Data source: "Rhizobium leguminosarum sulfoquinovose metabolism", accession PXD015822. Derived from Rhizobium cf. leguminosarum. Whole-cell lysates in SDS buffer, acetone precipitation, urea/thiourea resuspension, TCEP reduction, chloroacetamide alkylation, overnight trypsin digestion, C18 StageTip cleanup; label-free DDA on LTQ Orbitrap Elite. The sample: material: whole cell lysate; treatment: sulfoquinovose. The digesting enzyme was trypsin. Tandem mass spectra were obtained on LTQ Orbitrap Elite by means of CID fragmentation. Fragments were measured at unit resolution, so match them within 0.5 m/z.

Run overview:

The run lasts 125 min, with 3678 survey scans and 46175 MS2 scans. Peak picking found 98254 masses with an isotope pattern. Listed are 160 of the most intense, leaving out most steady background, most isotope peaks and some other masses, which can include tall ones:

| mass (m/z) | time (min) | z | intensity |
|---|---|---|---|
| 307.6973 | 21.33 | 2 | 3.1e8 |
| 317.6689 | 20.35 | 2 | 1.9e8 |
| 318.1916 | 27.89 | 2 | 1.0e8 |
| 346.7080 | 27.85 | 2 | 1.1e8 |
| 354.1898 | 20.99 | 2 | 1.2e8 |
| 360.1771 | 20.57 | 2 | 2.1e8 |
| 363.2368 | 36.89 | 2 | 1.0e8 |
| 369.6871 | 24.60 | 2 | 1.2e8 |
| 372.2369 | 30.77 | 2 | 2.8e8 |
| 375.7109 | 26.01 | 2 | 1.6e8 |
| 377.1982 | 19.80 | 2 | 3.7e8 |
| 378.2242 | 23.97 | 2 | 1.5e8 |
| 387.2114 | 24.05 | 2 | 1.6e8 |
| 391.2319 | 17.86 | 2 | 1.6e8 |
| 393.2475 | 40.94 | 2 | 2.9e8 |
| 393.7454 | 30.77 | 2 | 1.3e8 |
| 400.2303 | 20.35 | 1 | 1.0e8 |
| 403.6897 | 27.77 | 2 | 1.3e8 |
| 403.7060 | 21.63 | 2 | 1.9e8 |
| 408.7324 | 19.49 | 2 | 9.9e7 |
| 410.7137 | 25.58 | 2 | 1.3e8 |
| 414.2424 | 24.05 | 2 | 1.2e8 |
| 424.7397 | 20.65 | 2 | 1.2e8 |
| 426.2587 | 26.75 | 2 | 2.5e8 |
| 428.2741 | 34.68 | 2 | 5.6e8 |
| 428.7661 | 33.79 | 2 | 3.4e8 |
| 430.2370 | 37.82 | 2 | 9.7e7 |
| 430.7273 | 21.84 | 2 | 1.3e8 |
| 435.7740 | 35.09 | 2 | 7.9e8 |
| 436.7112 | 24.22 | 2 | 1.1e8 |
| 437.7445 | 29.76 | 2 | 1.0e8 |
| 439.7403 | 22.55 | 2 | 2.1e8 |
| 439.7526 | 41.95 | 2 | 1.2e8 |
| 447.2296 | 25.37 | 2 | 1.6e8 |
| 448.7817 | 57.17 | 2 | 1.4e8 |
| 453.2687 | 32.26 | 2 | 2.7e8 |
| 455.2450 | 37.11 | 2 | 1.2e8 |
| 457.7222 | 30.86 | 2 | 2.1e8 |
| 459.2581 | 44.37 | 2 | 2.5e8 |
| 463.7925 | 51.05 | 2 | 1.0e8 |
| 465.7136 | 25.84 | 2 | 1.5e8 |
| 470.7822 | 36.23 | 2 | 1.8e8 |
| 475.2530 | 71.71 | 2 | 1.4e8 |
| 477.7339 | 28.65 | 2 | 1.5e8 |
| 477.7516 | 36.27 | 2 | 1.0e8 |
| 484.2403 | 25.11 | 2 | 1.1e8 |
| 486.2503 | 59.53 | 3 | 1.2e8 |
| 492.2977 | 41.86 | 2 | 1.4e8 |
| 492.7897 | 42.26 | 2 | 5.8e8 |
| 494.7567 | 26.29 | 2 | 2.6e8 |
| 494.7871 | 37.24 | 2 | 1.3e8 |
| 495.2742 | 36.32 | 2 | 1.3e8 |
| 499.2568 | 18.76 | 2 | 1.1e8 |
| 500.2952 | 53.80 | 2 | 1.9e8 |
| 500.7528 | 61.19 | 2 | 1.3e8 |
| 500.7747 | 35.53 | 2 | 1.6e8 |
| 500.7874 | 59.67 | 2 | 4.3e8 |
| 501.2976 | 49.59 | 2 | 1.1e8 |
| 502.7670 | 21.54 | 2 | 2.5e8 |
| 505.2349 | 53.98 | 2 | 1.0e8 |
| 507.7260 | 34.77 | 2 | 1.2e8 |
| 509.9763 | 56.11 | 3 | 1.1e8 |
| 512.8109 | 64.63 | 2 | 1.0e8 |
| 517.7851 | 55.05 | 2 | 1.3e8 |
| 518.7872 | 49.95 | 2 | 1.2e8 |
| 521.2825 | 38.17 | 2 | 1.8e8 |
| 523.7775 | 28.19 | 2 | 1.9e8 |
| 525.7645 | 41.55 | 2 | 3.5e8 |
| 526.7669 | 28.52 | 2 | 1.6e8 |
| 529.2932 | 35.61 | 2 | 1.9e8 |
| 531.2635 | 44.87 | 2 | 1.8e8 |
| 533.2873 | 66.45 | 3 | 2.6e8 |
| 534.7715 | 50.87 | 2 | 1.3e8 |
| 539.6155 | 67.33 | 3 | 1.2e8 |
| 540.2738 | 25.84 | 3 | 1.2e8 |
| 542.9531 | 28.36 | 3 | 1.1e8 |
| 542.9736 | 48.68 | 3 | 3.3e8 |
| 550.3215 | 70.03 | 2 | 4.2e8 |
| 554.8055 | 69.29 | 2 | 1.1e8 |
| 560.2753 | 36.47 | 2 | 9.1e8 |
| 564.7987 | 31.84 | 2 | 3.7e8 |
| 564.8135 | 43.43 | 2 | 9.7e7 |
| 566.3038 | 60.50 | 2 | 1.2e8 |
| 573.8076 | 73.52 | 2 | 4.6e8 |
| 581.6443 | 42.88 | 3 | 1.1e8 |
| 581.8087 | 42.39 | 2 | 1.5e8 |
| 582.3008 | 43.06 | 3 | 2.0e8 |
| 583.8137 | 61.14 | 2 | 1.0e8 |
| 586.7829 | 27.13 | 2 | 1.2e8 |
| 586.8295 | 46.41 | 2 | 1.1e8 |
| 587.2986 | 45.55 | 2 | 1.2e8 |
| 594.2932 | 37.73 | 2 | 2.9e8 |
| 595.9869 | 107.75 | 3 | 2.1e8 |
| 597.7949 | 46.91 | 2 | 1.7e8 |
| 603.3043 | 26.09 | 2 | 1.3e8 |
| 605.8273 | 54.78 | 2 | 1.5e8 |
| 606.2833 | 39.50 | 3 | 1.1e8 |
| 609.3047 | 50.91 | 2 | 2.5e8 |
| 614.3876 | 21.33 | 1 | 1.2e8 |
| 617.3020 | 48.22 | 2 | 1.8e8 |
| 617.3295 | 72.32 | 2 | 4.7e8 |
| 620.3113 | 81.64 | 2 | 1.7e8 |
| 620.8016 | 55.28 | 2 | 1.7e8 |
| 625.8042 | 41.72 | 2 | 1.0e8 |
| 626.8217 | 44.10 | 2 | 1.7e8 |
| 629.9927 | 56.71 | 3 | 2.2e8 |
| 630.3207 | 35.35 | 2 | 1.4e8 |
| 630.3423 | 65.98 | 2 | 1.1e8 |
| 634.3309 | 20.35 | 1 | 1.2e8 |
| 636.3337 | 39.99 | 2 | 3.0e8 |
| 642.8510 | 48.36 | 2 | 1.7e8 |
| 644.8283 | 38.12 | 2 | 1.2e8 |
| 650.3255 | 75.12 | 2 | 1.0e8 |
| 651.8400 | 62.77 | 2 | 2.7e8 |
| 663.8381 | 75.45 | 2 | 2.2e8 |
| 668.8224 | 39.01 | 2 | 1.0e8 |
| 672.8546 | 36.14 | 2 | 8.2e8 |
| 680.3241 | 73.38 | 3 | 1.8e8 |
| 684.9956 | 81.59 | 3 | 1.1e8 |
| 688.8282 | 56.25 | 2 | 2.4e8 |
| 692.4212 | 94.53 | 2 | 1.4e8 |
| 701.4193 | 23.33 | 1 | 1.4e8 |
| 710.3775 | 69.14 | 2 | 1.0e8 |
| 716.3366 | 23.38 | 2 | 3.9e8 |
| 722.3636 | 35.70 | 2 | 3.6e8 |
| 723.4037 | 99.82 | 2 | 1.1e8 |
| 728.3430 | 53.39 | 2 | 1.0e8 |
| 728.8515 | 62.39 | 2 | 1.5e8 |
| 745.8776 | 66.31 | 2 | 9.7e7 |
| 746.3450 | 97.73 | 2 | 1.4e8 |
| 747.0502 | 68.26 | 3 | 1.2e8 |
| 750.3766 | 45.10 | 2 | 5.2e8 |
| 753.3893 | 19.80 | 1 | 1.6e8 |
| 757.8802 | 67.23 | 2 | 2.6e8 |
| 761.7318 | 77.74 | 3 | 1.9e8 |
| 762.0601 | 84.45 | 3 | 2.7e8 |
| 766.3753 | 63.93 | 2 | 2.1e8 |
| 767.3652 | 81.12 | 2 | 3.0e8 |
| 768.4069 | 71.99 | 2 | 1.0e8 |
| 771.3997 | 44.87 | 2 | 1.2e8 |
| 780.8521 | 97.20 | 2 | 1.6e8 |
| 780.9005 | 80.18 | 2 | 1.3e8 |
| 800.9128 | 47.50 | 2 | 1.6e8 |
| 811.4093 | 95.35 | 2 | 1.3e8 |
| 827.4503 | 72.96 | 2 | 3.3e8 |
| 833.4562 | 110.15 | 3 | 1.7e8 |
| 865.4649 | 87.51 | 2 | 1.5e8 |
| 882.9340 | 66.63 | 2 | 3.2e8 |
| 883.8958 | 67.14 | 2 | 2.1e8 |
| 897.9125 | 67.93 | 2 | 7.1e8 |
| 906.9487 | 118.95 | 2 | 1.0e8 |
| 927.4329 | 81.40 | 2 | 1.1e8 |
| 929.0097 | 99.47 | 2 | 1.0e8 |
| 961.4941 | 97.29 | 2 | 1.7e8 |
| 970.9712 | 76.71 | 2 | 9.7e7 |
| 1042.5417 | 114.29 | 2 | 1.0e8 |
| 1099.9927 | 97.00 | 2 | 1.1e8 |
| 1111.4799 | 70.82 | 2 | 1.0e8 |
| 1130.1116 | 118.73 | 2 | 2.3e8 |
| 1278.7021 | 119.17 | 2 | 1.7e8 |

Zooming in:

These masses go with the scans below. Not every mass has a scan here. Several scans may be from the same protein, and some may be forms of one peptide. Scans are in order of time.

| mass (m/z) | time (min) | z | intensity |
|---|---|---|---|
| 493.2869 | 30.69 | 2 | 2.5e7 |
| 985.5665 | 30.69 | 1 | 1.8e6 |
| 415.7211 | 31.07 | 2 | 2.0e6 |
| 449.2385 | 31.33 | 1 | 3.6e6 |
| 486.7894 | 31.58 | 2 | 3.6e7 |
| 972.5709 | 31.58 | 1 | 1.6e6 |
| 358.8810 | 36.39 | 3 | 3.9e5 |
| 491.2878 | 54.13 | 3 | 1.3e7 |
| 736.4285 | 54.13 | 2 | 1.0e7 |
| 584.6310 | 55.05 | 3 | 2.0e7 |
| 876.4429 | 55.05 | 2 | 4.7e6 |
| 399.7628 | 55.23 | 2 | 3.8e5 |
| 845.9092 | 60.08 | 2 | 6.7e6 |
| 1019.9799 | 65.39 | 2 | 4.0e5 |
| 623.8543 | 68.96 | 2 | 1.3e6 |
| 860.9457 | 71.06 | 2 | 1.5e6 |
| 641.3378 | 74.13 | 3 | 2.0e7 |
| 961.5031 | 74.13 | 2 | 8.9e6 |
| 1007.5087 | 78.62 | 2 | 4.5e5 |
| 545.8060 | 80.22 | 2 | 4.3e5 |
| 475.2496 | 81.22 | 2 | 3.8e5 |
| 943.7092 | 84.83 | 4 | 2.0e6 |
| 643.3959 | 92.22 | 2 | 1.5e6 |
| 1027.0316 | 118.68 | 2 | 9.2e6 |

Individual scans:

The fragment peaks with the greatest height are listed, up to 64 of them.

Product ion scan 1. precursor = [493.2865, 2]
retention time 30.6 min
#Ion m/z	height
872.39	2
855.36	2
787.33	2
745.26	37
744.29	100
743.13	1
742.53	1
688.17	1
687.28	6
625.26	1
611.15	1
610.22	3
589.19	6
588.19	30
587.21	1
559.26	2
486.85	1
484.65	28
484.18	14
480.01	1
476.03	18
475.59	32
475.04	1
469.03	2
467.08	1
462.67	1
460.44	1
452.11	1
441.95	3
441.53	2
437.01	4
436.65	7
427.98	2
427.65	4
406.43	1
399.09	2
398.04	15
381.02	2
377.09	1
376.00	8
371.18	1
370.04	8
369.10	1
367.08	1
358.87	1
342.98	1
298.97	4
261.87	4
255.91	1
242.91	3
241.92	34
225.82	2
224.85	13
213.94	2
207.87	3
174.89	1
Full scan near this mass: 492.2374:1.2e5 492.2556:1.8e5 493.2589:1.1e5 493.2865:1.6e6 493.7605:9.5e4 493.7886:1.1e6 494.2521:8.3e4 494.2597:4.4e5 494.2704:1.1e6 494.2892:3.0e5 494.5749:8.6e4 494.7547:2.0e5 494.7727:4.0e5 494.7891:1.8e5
Ion assignments: y7 at 744.29; y7 iso1 at 745.26; b2 at 241.92; y5 at 588.19; b4 at 398.04; parent-H2O++ at 484.18; b2-NH3 at 224.85; y3 at 376.00; a4 at 370.04; y8++ at 436.65; y6 at 687.28; y5 iso1 at 589.19; b3 at 298.97; y8-H2O++ at 427.65; y2 at 261.87; b6 at 610.22; b4 iso1 at 399.09; y6 iso1 at 688.17; y3 iso1 at 377.09; b6 iso1 at 611.15
Peptide: LQGVVINDK, 99%

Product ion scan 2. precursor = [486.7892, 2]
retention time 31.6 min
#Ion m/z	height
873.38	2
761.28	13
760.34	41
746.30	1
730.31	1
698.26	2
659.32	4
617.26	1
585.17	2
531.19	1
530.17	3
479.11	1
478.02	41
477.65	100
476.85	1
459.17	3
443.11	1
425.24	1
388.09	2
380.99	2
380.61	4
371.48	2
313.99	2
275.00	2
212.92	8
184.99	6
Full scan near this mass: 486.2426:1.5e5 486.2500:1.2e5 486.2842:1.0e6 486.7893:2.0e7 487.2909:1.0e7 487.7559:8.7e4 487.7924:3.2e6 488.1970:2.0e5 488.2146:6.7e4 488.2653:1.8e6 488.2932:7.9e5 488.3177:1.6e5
Ion assignments: parent-H2O++ at 477.65; y8 at 760.34; y8 iso1 at 761.28; b2 at 212.92; a2 at 184.99; y7 at 659.32; y8++ at 380.61; y6 at 530.17; y5 at 459.17; b3 at 313.99; y3 at 275.00; b6 at 585.17; b7 at 698.26; y4 at 388.09; b4 at 443.11; y6 iso1 at 531.19
Peptide: VLTEAAIAGK, 99%

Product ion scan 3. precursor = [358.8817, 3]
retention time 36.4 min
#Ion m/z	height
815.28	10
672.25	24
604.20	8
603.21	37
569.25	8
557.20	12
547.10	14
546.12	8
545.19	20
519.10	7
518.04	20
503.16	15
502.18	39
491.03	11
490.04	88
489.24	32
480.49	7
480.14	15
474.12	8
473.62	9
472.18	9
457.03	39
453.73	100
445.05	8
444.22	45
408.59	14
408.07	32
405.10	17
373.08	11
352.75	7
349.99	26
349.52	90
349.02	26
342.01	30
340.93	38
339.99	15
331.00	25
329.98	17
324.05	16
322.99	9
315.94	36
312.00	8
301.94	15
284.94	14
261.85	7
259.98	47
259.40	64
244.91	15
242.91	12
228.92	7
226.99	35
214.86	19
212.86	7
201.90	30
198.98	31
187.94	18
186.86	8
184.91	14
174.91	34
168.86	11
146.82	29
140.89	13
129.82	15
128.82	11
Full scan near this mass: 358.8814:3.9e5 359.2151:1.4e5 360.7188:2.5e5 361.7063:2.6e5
Ion assignments: y8++ at 453.73; b5++ at 259.40; y2 at 259.98; y4 at 444.22; b6++ at 315.94; b8++ at 408.07; y9++ at 489.24; b4++ at 201.90; y1 at 146.82; y3 at 331.00; y6 at 672.25; b5 at 518.04; y7++ at 405.10; a2 at 140.89; y5 at 557.20; b2 at 168.86; b8 at 815.28; y4 iso1 at 445.05; parent-H2O+++ at 352.75; b5 iso1 at 519.10
Peptide: PAPHDILAIK, 99%

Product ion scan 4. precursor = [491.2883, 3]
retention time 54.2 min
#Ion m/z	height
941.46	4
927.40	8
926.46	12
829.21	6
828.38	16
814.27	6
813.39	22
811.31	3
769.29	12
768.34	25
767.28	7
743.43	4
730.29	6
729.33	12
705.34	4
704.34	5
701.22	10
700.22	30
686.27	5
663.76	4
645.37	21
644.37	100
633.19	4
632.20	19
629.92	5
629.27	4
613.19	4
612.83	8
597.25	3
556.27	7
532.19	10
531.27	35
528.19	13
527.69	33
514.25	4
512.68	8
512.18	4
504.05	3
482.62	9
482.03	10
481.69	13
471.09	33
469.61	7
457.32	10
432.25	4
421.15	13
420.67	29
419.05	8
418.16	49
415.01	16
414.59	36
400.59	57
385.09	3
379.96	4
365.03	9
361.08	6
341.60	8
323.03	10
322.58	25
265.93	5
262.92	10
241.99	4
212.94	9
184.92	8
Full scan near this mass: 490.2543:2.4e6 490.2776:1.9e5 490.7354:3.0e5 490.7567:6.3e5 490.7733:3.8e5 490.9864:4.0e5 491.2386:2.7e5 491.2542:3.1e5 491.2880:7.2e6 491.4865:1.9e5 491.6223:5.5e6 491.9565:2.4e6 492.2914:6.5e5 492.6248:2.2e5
Ion assignments: y6 at 644.37; y4 at 418.16; b8++ at 414.59; y5 at 531.27; b10++ at 527.69; b9++ at 471.09; y8++ at 420.67; y6++ at 322.58; y6 iso1 at 645.37; b6 at 632.20; b8 at 828.38; b7 at 729.33; y5 iso1 at 532.19; b7++ at 365.03; b12++ at 612.83; y4 iso1 at 419.05; b11++ at 556.27; b7 iso1 at 730.29; b8 iso1 at 829.21; b6 iso1 at 633.19; b9 at 941.46; y5-NH3 at 514.25; y7 at 743.43; b8-NH3 at 811.31
Peptide: KPAYGDPVLLGITK, 99%

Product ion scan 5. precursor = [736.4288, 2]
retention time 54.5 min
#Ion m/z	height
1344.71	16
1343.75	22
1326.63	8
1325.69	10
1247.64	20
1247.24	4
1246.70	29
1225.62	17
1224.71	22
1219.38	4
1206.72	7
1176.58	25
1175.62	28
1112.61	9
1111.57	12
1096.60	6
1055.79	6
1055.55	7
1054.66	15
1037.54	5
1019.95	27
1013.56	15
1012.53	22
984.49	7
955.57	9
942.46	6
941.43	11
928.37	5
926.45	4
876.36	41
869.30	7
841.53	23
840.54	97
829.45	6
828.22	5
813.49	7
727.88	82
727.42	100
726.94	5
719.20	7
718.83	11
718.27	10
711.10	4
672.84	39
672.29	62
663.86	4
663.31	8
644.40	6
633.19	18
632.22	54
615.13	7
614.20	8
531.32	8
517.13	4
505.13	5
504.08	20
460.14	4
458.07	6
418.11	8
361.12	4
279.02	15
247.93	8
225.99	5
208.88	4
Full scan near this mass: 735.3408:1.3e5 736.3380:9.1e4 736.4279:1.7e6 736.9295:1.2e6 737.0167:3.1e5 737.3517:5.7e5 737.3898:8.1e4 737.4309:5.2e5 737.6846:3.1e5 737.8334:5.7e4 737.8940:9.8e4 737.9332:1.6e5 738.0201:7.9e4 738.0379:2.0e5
Same neutral mass as scan 4, at another charge and at about the same time. Recurring here: scan 4's b6, b9, y4, y5 and y6.
Ion assignments: parent-H2O++ at 727.42; y8 at 840.54; y13++ at 672.29; b6 at 632.22; y12 at 1246.70; y11 at 1175.62; y11 iso1 at 1176.58; y8 iso1 at 841.53; y13 at 1343.75; b12 at 1224.71; y10 at 1012.53; b6 iso1 at 633.19; b12 iso1 at 1225.62; y13 iso1 at 1344.71; b3-H2O at 279.02; y10 iso1 at 1013.56; b10 at 1054.66; b11 at 1111.57; b9 at 941.43; b13 at 1325.69; y9 at 955.57; b11 iso1 at 1112.61; b6-H2O at 614.20; y5 at 531.32; y4 at 418.11; b12-H2O at 1206.72; b10 iso1 at 1055.55; b9 iso1 at 942.46; y6 at 644.40; b2 at 225.99; b10-NH3 at 1037.54; y3 at 361.12; b4 at 460.14; b5 at 517.13
Peptide: KPAYGDPVLLGITK, 99%

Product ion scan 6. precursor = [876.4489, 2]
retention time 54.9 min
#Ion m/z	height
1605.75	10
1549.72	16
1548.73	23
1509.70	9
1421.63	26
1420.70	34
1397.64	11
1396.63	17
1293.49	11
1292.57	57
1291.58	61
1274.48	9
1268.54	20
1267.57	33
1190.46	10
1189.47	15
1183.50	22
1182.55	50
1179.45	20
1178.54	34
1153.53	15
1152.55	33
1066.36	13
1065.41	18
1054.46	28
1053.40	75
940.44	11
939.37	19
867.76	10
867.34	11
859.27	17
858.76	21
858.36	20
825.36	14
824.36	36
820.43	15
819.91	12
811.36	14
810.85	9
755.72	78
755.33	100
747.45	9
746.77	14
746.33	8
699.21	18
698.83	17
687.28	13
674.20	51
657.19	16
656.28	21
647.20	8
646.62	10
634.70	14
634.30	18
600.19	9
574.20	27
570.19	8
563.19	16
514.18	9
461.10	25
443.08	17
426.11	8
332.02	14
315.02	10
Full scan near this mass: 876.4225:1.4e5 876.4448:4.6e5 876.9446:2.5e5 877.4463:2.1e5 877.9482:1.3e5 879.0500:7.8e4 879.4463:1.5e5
Ion assignments: y13++ at 755.33; y9 at 1053.40; b11 at 1291.58; b11 iso1 at 1292.57; y7 at 824.36; b12 at 1420.70; b10 at 1178.54; y11 at 1267.57; y10 at 1152.55; y9 iso1 at 1054.46; y5 at 574.20; b12 iso1 at 1421.63; y4 at 461.10; b13 at 1548.73; y11 iso1 at 1268.54; b10 iso1 at 1179.45; y8 at 939.37; b6 at 699.21; y11++ at 634.30; b9 at 1065.41; y4-H2O at 443.08; y12 at 1396.63; y12++ at 698.83; b13 iso1 at 1549.72; y10 iso1 at 1153.53; y7 iso1 at 825.36; y3 at 332.02; y6 at 687.28; b9 iso1 at 1066.36; y14++ at 819.91; parent-H2O++ at 867.34; y12 iso1 at 1397.64; y8 iso1 at 940.44; b14 at 1605.75; y3-NH3 at 315.02; b5 at 600.19; b11-NH3 at 1274.48; y13 at 1509.70; y13-H2O++ at 746.33
Peptide: IELEDVNDHLIEQGK, 90%

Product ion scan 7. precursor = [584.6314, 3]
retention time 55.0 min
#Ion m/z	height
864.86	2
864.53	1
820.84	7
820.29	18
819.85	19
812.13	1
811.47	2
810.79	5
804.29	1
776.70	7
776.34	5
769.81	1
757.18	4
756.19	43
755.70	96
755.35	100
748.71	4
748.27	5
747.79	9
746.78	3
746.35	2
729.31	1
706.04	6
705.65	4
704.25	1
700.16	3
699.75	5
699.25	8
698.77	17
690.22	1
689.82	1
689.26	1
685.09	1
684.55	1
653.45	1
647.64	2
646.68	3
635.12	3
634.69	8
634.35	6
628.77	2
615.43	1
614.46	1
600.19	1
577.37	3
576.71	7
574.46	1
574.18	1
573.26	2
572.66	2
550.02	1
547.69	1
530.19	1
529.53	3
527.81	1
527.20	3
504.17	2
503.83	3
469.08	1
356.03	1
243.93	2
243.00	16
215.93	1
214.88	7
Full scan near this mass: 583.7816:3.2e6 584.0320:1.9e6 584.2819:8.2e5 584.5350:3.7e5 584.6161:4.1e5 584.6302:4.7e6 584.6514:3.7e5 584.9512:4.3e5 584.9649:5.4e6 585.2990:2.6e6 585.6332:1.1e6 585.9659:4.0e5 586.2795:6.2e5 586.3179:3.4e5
The same neutral mass as scan 6, at another charge and at about the same time. Shared peaks include that scan's b6, y11++, y12++, y13++ and y14++.
Ion assignments: y13++ at 755.35; y14++ at 819.85; y12++ at 698.77; b2 at 243.00; b6 at 699.25; y10++ at 576.71; y11++ at 634.35; y9++ at 527.20
Peptide: IELEDVNDHLIEQGK, 99%

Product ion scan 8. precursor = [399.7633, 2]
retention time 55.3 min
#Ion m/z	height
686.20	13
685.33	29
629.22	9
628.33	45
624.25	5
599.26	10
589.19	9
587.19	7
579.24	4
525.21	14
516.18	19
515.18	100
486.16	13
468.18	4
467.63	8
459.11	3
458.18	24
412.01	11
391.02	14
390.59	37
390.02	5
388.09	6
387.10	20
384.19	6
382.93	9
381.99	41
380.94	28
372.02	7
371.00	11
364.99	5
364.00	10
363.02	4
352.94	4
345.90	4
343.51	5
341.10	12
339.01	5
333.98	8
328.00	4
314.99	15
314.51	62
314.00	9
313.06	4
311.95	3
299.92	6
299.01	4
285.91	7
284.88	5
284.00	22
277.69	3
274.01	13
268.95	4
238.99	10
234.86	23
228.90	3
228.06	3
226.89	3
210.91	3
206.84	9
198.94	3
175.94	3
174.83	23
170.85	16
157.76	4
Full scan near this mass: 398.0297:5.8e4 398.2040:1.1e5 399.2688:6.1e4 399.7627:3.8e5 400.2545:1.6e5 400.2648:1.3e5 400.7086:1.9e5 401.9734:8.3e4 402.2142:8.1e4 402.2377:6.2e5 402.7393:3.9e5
Ion assignments: y5 at 515.18; y6++ at 314.51; y6 at 628.33; parent-H2O++ at 390.59; y7 at 685.33; y4 at 458.18; y1 at 174.83; b3 at 284.00; y3 at 387.10; y5 iso1 at 516.18; b2 at 170.85; b6 at 525.21; y7 iso1 at 686.20; y2 at 274.01; b4 at 341.10; b5 at 412.01; y6 iso1 at 629.22; y3 iso1 at 388.09; b7 at 624.25; a4 at 313.06; y4 iso1 at 459.11
Peptide: LGLGALVR, 99%

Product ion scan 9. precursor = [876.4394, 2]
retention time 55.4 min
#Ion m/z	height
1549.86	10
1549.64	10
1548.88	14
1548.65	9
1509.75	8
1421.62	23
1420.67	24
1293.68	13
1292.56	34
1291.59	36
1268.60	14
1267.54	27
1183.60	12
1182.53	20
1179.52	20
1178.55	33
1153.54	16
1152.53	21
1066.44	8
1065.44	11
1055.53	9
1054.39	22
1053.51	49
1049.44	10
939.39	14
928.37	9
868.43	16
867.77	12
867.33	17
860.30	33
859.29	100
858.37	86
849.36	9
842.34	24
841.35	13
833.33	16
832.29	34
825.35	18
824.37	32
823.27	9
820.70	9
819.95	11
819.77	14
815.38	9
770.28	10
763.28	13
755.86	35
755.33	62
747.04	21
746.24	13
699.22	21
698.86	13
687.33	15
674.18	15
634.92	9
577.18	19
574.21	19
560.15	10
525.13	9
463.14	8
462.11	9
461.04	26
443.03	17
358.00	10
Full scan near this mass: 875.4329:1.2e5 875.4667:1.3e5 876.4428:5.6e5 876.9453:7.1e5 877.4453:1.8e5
The same neutral mass as scan 7, in a different charge state and at about the same time. Shared peaks include that scan's b6, y12++, y13++ and y14++.
Ion assignments: y13++ at 755.33; y9 at 1053.51; b11 at 1291.59; b11 iso1 at 1292.56; b10 at 1178.55; y7 at 824.37; y11 at 1267.54; y4 at 461.04; b12 at 1420.67; b12 iso1 at 1421.62; y9 iso1 at 1054.39; b6 at 699.22; y10 at 1152.53; b10 iso1 at 1179.52; y5 at 574.21; y7 iso1 at 825.35; parent-H2O++ at 867.33; y10 iso1 at 1153.54; y6 at 687.33; y11 iso1 at 1268.60; y8 at 939.39; y14++ at 819.77; y12++ at 698.86; b9 at 1065.44; b13 at 1548.65; y4 iso1 at 462.11; b8 at 928.37; y13 at 1509.75; b9 iso1 at 1066.44
Peptide: IELEDVNDHLIEQGK, 99%

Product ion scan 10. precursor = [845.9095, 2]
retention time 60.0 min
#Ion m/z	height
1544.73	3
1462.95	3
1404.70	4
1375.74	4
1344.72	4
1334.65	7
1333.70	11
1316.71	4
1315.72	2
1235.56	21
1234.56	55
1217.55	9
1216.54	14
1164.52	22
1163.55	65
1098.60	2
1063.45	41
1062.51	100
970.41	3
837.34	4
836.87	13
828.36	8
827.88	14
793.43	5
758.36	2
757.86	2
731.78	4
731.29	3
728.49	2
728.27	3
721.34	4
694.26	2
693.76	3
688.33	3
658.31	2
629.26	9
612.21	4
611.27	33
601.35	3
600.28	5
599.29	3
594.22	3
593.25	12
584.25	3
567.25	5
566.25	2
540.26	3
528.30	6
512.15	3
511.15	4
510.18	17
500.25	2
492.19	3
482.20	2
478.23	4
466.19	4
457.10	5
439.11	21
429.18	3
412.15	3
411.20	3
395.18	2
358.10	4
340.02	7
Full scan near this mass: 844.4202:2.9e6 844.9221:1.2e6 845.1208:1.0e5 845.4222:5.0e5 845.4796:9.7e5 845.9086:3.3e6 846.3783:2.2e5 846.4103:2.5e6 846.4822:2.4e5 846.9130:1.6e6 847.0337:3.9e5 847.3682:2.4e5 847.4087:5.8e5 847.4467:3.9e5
Ion assignments: y9 at 1062.51; y10 at 1163.55; y11 at 1234.56; y9 iso1 at 1063.45; b8-H2O at 611.27; y10 iso1 at 1164.52; b6-H2O at 439.11; y11 iso1 at 1235.56; b7-H2O at 510.18; y11-H2O at 1216.54; parent-H2O++ at 836.87; y5 at 593.25; y12 at 1333.70; b8 at 629.26; y12 iso1 at 1334.65; b7 at 528.30; b6 at 457.10; b8-H2O iso1 at 612.21; y6 at 721.34; b5 at 358.10; y4 at 478.23; y13 at 1404.70; b7-H2O iso1 at 511.15; b14 at 1344.72; b16 at 1544.73; a6 at 429.18; b11 at 970.41; y5 iso1 at 594.22; y12-H2O at 1315.72; a7 at 500.25; b12 at 1098.60
Peptide: GTGAAVATPMLQDMAEK, 99%

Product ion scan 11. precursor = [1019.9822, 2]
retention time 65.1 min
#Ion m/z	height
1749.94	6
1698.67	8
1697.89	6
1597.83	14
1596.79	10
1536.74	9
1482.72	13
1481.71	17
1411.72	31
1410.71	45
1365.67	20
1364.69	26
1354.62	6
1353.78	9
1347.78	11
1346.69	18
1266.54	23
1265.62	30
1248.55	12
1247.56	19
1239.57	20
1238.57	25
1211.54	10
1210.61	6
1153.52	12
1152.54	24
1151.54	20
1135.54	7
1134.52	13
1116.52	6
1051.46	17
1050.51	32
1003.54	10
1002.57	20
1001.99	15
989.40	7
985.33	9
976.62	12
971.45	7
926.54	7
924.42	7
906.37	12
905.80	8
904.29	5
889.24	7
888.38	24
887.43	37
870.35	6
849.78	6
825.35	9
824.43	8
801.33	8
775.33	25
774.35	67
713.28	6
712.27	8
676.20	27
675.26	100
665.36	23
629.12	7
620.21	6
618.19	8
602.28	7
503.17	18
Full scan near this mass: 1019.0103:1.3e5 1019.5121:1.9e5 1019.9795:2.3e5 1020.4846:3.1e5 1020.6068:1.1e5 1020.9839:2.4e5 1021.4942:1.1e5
Ion assignments: y6 at 675.26; y7 at 774.35; y13 at 1410.71; y8 at 887.43; y9 at 1050.51; y13 iso1 at 1411.72; b12 at 1265.62; y6 iso1 at 676.20; b13 at 1364.69; y7 iso1 at 775.33; y11 at 1238.57; b11 at 1152.54; b12 iso1 at 1266.54; y11 iso1 at 1239.57; y10 at 1151.54; b13 iso1 at 1365.67; b12-H2O at 1247.56; b13-H2O at 1346.69; y4 at 503.17; y9 iso1 at 1051.46; y14 at 1481.71; y14 iso1 at 1482.72; b11-H2O or y10-NH3 at 1134.52; b11 iso1 at 1153.52; y17++ at 906.37; b12-H2O iso1 at 1248.55; b13-H2O iso1 at 1347.78; y15 at 1596.79; b15 at 1536.74; y5 at 618.19; b8 at 801.33; b10 at 989.40; b10-H2O at 971.45; y16 at 1697.89; b17 at 1749.94
Peptide: VEITDAGDSTYIVGDNVDR, 99%

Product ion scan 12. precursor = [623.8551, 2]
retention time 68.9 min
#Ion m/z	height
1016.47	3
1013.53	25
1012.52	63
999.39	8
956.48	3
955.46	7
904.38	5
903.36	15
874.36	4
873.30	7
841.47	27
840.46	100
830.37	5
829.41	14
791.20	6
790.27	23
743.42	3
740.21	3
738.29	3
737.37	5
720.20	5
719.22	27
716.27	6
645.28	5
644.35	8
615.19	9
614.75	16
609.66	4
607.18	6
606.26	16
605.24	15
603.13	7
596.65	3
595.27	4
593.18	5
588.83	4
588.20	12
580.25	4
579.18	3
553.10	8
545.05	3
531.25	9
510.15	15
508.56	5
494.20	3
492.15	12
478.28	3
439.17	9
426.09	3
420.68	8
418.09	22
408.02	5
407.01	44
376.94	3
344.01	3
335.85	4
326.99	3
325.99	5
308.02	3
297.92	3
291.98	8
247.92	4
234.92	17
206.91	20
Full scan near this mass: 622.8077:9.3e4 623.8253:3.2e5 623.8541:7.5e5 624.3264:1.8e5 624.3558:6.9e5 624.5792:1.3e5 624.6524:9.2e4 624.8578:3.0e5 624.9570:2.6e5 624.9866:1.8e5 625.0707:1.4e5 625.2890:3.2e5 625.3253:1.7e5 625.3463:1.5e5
Compared with scan 5, the neutral mass is about 225.15 Da lighter. Shared peaks include scan 5's y4, y5, y6, y8, y9 and y10. Moved by the same mass: scan 5's b4 to 234.92 (b2 here), b5 to 291.98 (b3 here), b6 to 407.01 (b4 here), b9 to 716.27 (b7 here), b10 to 829.41 (b8 here).
Ion assignments: y8 at 840.46; y10 at 1012.52; b4 at 407.01; y8 iso1 at 841.47; y10 iso1 at 1013.53; y4 at 418.09; a2 at 206.91; b2 at 234.92; parent-H2O++ at 614.75; b8 at 829.41; y11++ at 588.20; y5 at 531.25; b3 at 291.98; y6 at 644.35; b10 at 999.39; y9 at 955.46; b6 at 603.13; b7 at 716.27; b8 iso1 at 830.37; b4 iso1 at 408.02; y7 at 743.42; y9 iso1 at 956.48
Peptide: AYGDPVLLGITK, 99%

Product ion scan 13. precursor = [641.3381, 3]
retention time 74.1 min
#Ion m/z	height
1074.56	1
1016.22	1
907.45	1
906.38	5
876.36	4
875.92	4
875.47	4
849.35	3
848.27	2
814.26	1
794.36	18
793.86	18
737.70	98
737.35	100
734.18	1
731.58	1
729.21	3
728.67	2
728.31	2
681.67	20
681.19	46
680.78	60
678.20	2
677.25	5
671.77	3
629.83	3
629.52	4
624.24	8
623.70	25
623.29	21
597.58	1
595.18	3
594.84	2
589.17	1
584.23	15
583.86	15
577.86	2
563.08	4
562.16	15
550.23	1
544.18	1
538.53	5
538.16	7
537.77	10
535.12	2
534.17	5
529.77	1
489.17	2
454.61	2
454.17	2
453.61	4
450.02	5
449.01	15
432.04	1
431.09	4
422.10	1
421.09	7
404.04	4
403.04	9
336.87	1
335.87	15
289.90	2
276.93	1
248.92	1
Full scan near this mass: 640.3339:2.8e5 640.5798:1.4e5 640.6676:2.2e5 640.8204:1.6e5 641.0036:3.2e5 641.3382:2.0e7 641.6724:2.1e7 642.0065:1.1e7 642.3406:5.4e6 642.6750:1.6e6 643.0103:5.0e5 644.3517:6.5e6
Ion assignments: y14++ at 737.35; y13++ at 680.78; y12++ at 623.70; y15++ at 793.86; b3 at 335.87; b5 at 562.16; b4 at 449.01; y16+++ at 583.86; y10++ at 537.77; a4 at 421.09; b6 at 677.25; a5 at 534.17; b4 iso1 at 450.02; y8 at 906.38; b5 iso1 at 563.08; y8++ at 453.61; b4-H2O at 431.09; y16++ at 875.47; y13-H2O++ at 671.77; b6 iso1 at 678.20; b8 at 848.27; y11++ at 594.84; y8 iso1 at 907.45; b4-H2O iso1 at 432.04
Peptide: GDYILDGNPAPHDILAIK, 99%

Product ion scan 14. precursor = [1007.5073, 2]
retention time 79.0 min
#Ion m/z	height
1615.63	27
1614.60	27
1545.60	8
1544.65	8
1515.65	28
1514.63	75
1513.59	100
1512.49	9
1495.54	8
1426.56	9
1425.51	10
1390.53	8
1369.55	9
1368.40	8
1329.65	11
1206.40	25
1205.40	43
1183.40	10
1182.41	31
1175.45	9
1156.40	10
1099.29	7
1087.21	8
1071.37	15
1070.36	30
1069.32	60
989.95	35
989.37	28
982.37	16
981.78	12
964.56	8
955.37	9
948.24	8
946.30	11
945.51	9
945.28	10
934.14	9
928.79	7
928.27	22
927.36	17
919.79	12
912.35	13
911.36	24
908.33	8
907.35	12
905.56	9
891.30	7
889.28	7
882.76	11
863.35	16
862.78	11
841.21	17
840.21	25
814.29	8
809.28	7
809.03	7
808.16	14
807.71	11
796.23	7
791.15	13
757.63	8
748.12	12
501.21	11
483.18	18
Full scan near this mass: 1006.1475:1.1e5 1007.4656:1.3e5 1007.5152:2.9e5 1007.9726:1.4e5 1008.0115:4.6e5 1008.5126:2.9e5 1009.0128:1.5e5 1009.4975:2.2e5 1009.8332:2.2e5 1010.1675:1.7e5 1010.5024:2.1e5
Ion assignments: y14 at 1513.59; y14 iso1 at 1514.63; y10 at 1069.32; y11 at 1182.41; y10 iso1 at 1070.36; y15 iso1 at 1615.63; y15 at 1614.60; y7 at 840.21; y8 at 911.36; b5-H2O at 483.18; b9-H2O at 927.36; y7 iso1 at 841.21; y9 at 982.37; y8 iso1 at 912.35; y12 at 1329.65; y15++ at 807.71; b5 at 501.21; y11 iso1 at 1183.40; b12-H2O at 1156.40; b9 at 945.28; y14-H2O at 1495.54; b14-H2O at 1390.53; b8-H2O at 814.29; y17++ at 928.79
Peptide: ASLQTPSFISAASFQETTK, 99%

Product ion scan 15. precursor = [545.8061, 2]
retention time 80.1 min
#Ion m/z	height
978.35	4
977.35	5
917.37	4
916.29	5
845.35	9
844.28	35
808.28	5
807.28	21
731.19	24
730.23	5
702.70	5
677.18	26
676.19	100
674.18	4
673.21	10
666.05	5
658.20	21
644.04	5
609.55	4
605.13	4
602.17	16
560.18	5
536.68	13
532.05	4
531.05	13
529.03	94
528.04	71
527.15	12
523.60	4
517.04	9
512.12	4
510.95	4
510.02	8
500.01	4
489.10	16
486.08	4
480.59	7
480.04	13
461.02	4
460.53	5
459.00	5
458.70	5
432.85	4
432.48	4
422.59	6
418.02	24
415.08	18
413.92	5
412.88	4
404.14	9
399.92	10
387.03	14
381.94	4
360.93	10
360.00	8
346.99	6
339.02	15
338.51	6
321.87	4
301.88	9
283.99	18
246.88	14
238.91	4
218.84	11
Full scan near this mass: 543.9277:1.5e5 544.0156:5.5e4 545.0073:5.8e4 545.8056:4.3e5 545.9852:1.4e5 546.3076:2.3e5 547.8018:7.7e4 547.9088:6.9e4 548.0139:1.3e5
Ion assignments: y7 at 844.28; y6 at 731.19; y3 at 418.02; b4 at 489.10; y5 at 602.17; b2 at 246.88; parent-H2O++ at 536.68; y4 at 531.05; a2 at 218.84; b6 at 673.21; y2 at 360.93; y7 iso1 at 845.35; b3 at 360.00; y7++ at 422.59; b7 at 730.23; b8 at 916.29; b5 at 560.18; b6 iso1 at 674.18; y4 iso1 at 532.05
Peptide: VFLEAIGWR, 99%

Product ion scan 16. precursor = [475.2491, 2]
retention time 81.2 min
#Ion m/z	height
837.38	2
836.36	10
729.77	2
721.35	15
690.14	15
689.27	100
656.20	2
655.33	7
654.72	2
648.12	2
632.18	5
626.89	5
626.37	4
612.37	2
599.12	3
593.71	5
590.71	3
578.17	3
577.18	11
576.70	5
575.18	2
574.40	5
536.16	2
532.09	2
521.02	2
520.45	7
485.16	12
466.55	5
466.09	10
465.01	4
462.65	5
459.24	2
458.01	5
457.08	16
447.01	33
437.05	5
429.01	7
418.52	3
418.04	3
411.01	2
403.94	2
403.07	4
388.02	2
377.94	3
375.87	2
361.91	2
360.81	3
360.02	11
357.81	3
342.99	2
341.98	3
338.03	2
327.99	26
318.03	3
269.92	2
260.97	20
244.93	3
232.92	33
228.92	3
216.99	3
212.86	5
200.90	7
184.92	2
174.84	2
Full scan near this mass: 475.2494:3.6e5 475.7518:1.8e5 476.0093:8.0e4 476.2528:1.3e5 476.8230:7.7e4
Ion assignments: y5 at 689.27; a2 at 232.92; b2 at 260.97; y5 iso1 at 690.14; y3 at 485.16; y6 at 836.36; parent-H2O++ at 466.09; y4 at 632.18; b3 at 318.03; y2 at 338.03; y6 iso1 at 837.38
Peptide: LFGFFYR, 99%

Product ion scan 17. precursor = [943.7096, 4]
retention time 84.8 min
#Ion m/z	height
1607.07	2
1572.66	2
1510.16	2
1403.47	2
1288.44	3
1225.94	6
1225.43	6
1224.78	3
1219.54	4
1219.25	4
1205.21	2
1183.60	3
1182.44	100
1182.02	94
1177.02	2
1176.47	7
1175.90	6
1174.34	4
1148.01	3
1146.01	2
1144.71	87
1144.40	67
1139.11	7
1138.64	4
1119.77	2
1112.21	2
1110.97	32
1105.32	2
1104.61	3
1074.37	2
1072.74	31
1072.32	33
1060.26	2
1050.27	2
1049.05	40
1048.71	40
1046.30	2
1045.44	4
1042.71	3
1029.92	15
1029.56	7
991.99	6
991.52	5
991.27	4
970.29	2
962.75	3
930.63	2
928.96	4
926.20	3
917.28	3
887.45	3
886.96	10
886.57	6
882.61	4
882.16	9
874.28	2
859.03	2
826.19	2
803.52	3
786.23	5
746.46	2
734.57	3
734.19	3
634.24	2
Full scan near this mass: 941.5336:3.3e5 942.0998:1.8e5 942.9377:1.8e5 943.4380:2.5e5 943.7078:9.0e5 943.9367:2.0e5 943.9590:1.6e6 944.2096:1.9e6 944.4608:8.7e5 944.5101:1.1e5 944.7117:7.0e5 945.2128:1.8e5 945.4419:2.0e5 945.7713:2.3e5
Ion assignments: y32+++ at 1182.02; y31+++ at 1144.71; y28+++ at 1048.71; y29+++ at 1072.32; y30+++ at 1110.97; y27+++ at 1029.92
Peptide: VEITDAGDSTYIVGDNVDRIELEDVNDHLIEQGK, 98%

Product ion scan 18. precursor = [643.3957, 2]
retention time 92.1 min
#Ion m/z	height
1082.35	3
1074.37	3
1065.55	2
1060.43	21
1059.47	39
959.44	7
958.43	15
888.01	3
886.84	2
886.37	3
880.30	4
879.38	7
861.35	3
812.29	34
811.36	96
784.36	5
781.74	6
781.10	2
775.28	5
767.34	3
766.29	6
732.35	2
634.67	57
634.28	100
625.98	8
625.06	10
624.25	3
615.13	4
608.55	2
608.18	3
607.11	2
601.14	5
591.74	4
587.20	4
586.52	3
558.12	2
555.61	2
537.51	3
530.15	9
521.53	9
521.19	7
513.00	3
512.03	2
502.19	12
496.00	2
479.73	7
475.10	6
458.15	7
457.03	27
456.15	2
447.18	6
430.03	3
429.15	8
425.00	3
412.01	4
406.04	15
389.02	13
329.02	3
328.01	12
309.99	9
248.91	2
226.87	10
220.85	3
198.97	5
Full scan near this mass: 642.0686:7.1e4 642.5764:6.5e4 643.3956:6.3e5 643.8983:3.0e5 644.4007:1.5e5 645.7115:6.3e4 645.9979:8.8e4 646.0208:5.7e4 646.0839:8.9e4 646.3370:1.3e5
Ion assignments: parent-H2O++ at 634.28; y8 at 811.36; y10 at 1059.47; y8 iso1 at 812.29; b4-H2O at 457.03; y10 iso1 at 1060.43; y8++ at 406.04; y9 at 958.43; y4 at 389.02; b3 at 328.01; y5 at 502.19; b2 at 226.87; y10++ at 530.15; b3-H2O at 309.99; y9 iso1 at 959.44; b8-H2O at 879.38; y9++ at 479.73; b4 at 475.10; b7-H2O at 766.29; a4 at 447.18; a2 at 198.97; y6 at 601.14; b7 at 784.36; b8-H2O iso1 at 880.30; b7-H2O iso1 at 767.34; b10-NH3 at 1065.55
Peptide: LLTFPLVLGQGK, 99%

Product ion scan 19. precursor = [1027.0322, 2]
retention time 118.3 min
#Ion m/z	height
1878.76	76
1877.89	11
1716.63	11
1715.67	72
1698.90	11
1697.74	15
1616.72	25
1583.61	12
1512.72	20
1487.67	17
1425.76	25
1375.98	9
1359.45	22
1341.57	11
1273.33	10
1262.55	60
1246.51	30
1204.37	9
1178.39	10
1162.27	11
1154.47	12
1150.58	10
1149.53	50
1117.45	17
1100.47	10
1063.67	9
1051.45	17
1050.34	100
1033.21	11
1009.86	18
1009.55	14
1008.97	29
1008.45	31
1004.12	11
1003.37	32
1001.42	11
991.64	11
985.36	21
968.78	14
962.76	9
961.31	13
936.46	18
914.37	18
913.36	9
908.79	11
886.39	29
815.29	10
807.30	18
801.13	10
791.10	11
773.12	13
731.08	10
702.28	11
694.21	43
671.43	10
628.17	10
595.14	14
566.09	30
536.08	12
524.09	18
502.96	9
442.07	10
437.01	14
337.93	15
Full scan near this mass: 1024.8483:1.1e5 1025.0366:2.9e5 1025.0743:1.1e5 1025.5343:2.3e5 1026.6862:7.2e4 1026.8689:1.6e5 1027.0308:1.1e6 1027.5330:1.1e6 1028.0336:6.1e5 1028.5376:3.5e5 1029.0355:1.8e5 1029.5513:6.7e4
Ion assignments: y8 at 1050.34; b17 at 1878.76; b16 at 1715.67; y10 at 1262.55; y9 at 1149.53; y5 at 694.21; b10 at 1003.37; b12 at 1246.51; y4 at 566.09; b9-H2O at 886.39; y11 at 1425.76; b15 at 1616.72; b13 at 1359.45; b10-H2O at 985.36; y12 at 1512.72; y6 at 807.30; y7 at 936.46; b14 at 1487.67; y8 iso1 at 1051.45; b11 at 1117.45; y2 at 337.93; b16-H2O at 1697.74; y3 at 437.01; b8-H2O at 773.12; y13 at 1583.61; b16 iso1 at 1716.63; b8 at 791.10; b13-H2O at 1341.57; b16-H2O iso1 at 1698.90; b11-NH3 at 1100.47; b7 at 628.17; a5 at 442.07; y9 iso1 at 1150.58
Peptide: GVEALASYLVNEIQEVYR, 99%

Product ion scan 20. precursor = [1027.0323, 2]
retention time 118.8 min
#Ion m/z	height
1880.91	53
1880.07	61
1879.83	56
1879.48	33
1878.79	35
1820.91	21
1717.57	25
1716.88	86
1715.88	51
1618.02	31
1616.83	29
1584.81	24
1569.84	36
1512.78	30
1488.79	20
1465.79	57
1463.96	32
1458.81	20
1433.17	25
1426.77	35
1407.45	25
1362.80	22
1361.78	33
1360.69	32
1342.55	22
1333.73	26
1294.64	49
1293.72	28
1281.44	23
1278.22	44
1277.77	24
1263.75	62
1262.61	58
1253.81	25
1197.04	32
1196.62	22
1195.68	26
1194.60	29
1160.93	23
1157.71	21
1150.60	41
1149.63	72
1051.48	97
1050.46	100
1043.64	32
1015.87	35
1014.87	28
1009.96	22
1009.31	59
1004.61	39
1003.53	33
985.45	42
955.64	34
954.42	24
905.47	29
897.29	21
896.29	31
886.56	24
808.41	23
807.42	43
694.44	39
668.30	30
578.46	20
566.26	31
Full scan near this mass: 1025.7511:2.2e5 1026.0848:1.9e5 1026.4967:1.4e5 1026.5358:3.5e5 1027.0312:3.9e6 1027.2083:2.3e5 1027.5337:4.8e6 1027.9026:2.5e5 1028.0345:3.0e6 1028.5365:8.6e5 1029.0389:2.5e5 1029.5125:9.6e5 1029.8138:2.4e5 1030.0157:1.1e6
Same precursor as scan 19. The peaks in common include that scan's b17, y4, y5, y6, y8, y9, y10 and y12.
Ion assignments: y8 at 1050.46; y9 at 1149.63; y10 at 1262.61; b16 at 1715.88; y6 at 807.42; y9 iso1 at 1150.60; y5 at 694.44; b17 at 1878.79; b10 at 1003.53; b15 iso1 at 1618.02; y4 at 566.26; y12 at 1512.78; b15 at 1616.83; b9-H2O at 886.56; y6 iso1 at 808.41
Peptide: GVEALASYLVNEIQEVYR, 99%

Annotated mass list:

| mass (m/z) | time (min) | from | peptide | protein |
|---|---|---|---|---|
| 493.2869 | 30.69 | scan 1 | LQGVVINDK | rpoC |
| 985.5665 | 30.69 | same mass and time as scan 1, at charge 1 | LQGVVINDK | rpoC |
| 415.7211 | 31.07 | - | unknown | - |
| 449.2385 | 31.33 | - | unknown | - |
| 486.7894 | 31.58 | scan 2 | VLTEAAIAGK | rpoC |
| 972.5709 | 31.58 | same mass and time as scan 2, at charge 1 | VLTEAAIAGK | rpoC |
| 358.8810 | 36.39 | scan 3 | PAPHDILAIK | rpoC |
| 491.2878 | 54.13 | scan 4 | KPAYGDPVLLGITK | rpoC |
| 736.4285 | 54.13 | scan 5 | KPAYGDPVLLGITK | rpoC |
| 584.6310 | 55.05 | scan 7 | IELEDVNDHLIEQGK | rpoC |
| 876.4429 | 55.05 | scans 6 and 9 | IELEDVNDHLIEQGK | rpoC |
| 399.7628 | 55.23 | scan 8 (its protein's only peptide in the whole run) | LGLGALVR | Phospholipase D1/2 (A0A7Z0DWT5) (rests on one peptide) |
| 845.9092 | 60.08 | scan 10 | GTGAAVATPMLQDMAEK | rpoC |
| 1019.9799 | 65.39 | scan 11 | VEITDAGDSTYIVGDNVDR | rpoC |
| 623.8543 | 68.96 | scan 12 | AYGDPVLLGITK | rpoC |
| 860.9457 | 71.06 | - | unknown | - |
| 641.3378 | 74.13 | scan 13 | GDYILDGNPAPHDILAIK | rpoC |
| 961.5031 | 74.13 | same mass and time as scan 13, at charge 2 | GDYILDGNPAPHDILAIK | rpoC |
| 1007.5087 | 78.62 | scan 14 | ASLQTPSFISAASFQETTK | rpoC |
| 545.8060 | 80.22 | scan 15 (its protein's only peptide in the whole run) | VFLEAIGWR | Alpha/beta fold hydrolase (A0A1L3Z4P9) (rests on one peptide) |
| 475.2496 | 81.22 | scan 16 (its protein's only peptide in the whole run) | LFGFFYR | Winged helix-turn-helix domain-containing protein (A0A179BGA1) (rests on one peptide) |
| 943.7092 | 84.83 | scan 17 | VEITDAGDSTYIVGDNVDRIELEDVNDHLIEQGK | rpoC |
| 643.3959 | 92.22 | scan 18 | LLTFPLVLGQGK | Riboflavin biosynthesis protein RibD (A0A179BYT5) |
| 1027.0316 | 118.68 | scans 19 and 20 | GVEALASYLVNEIQEVYR | rpoC |

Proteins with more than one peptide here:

- Scans 1, 2, 3, 4, 5, 6, 7, 9, 10, 11, 12, 13, 14, 17, 19 and 20: 12 peptides of DNA-directed RNA polymerase subunit beta' (rpoC, A0A179BYT6, Rhizobium leguminosarum). These scans cover residues 1202-1246, 1259-1335 and 1381-1397 of its 1402 residues.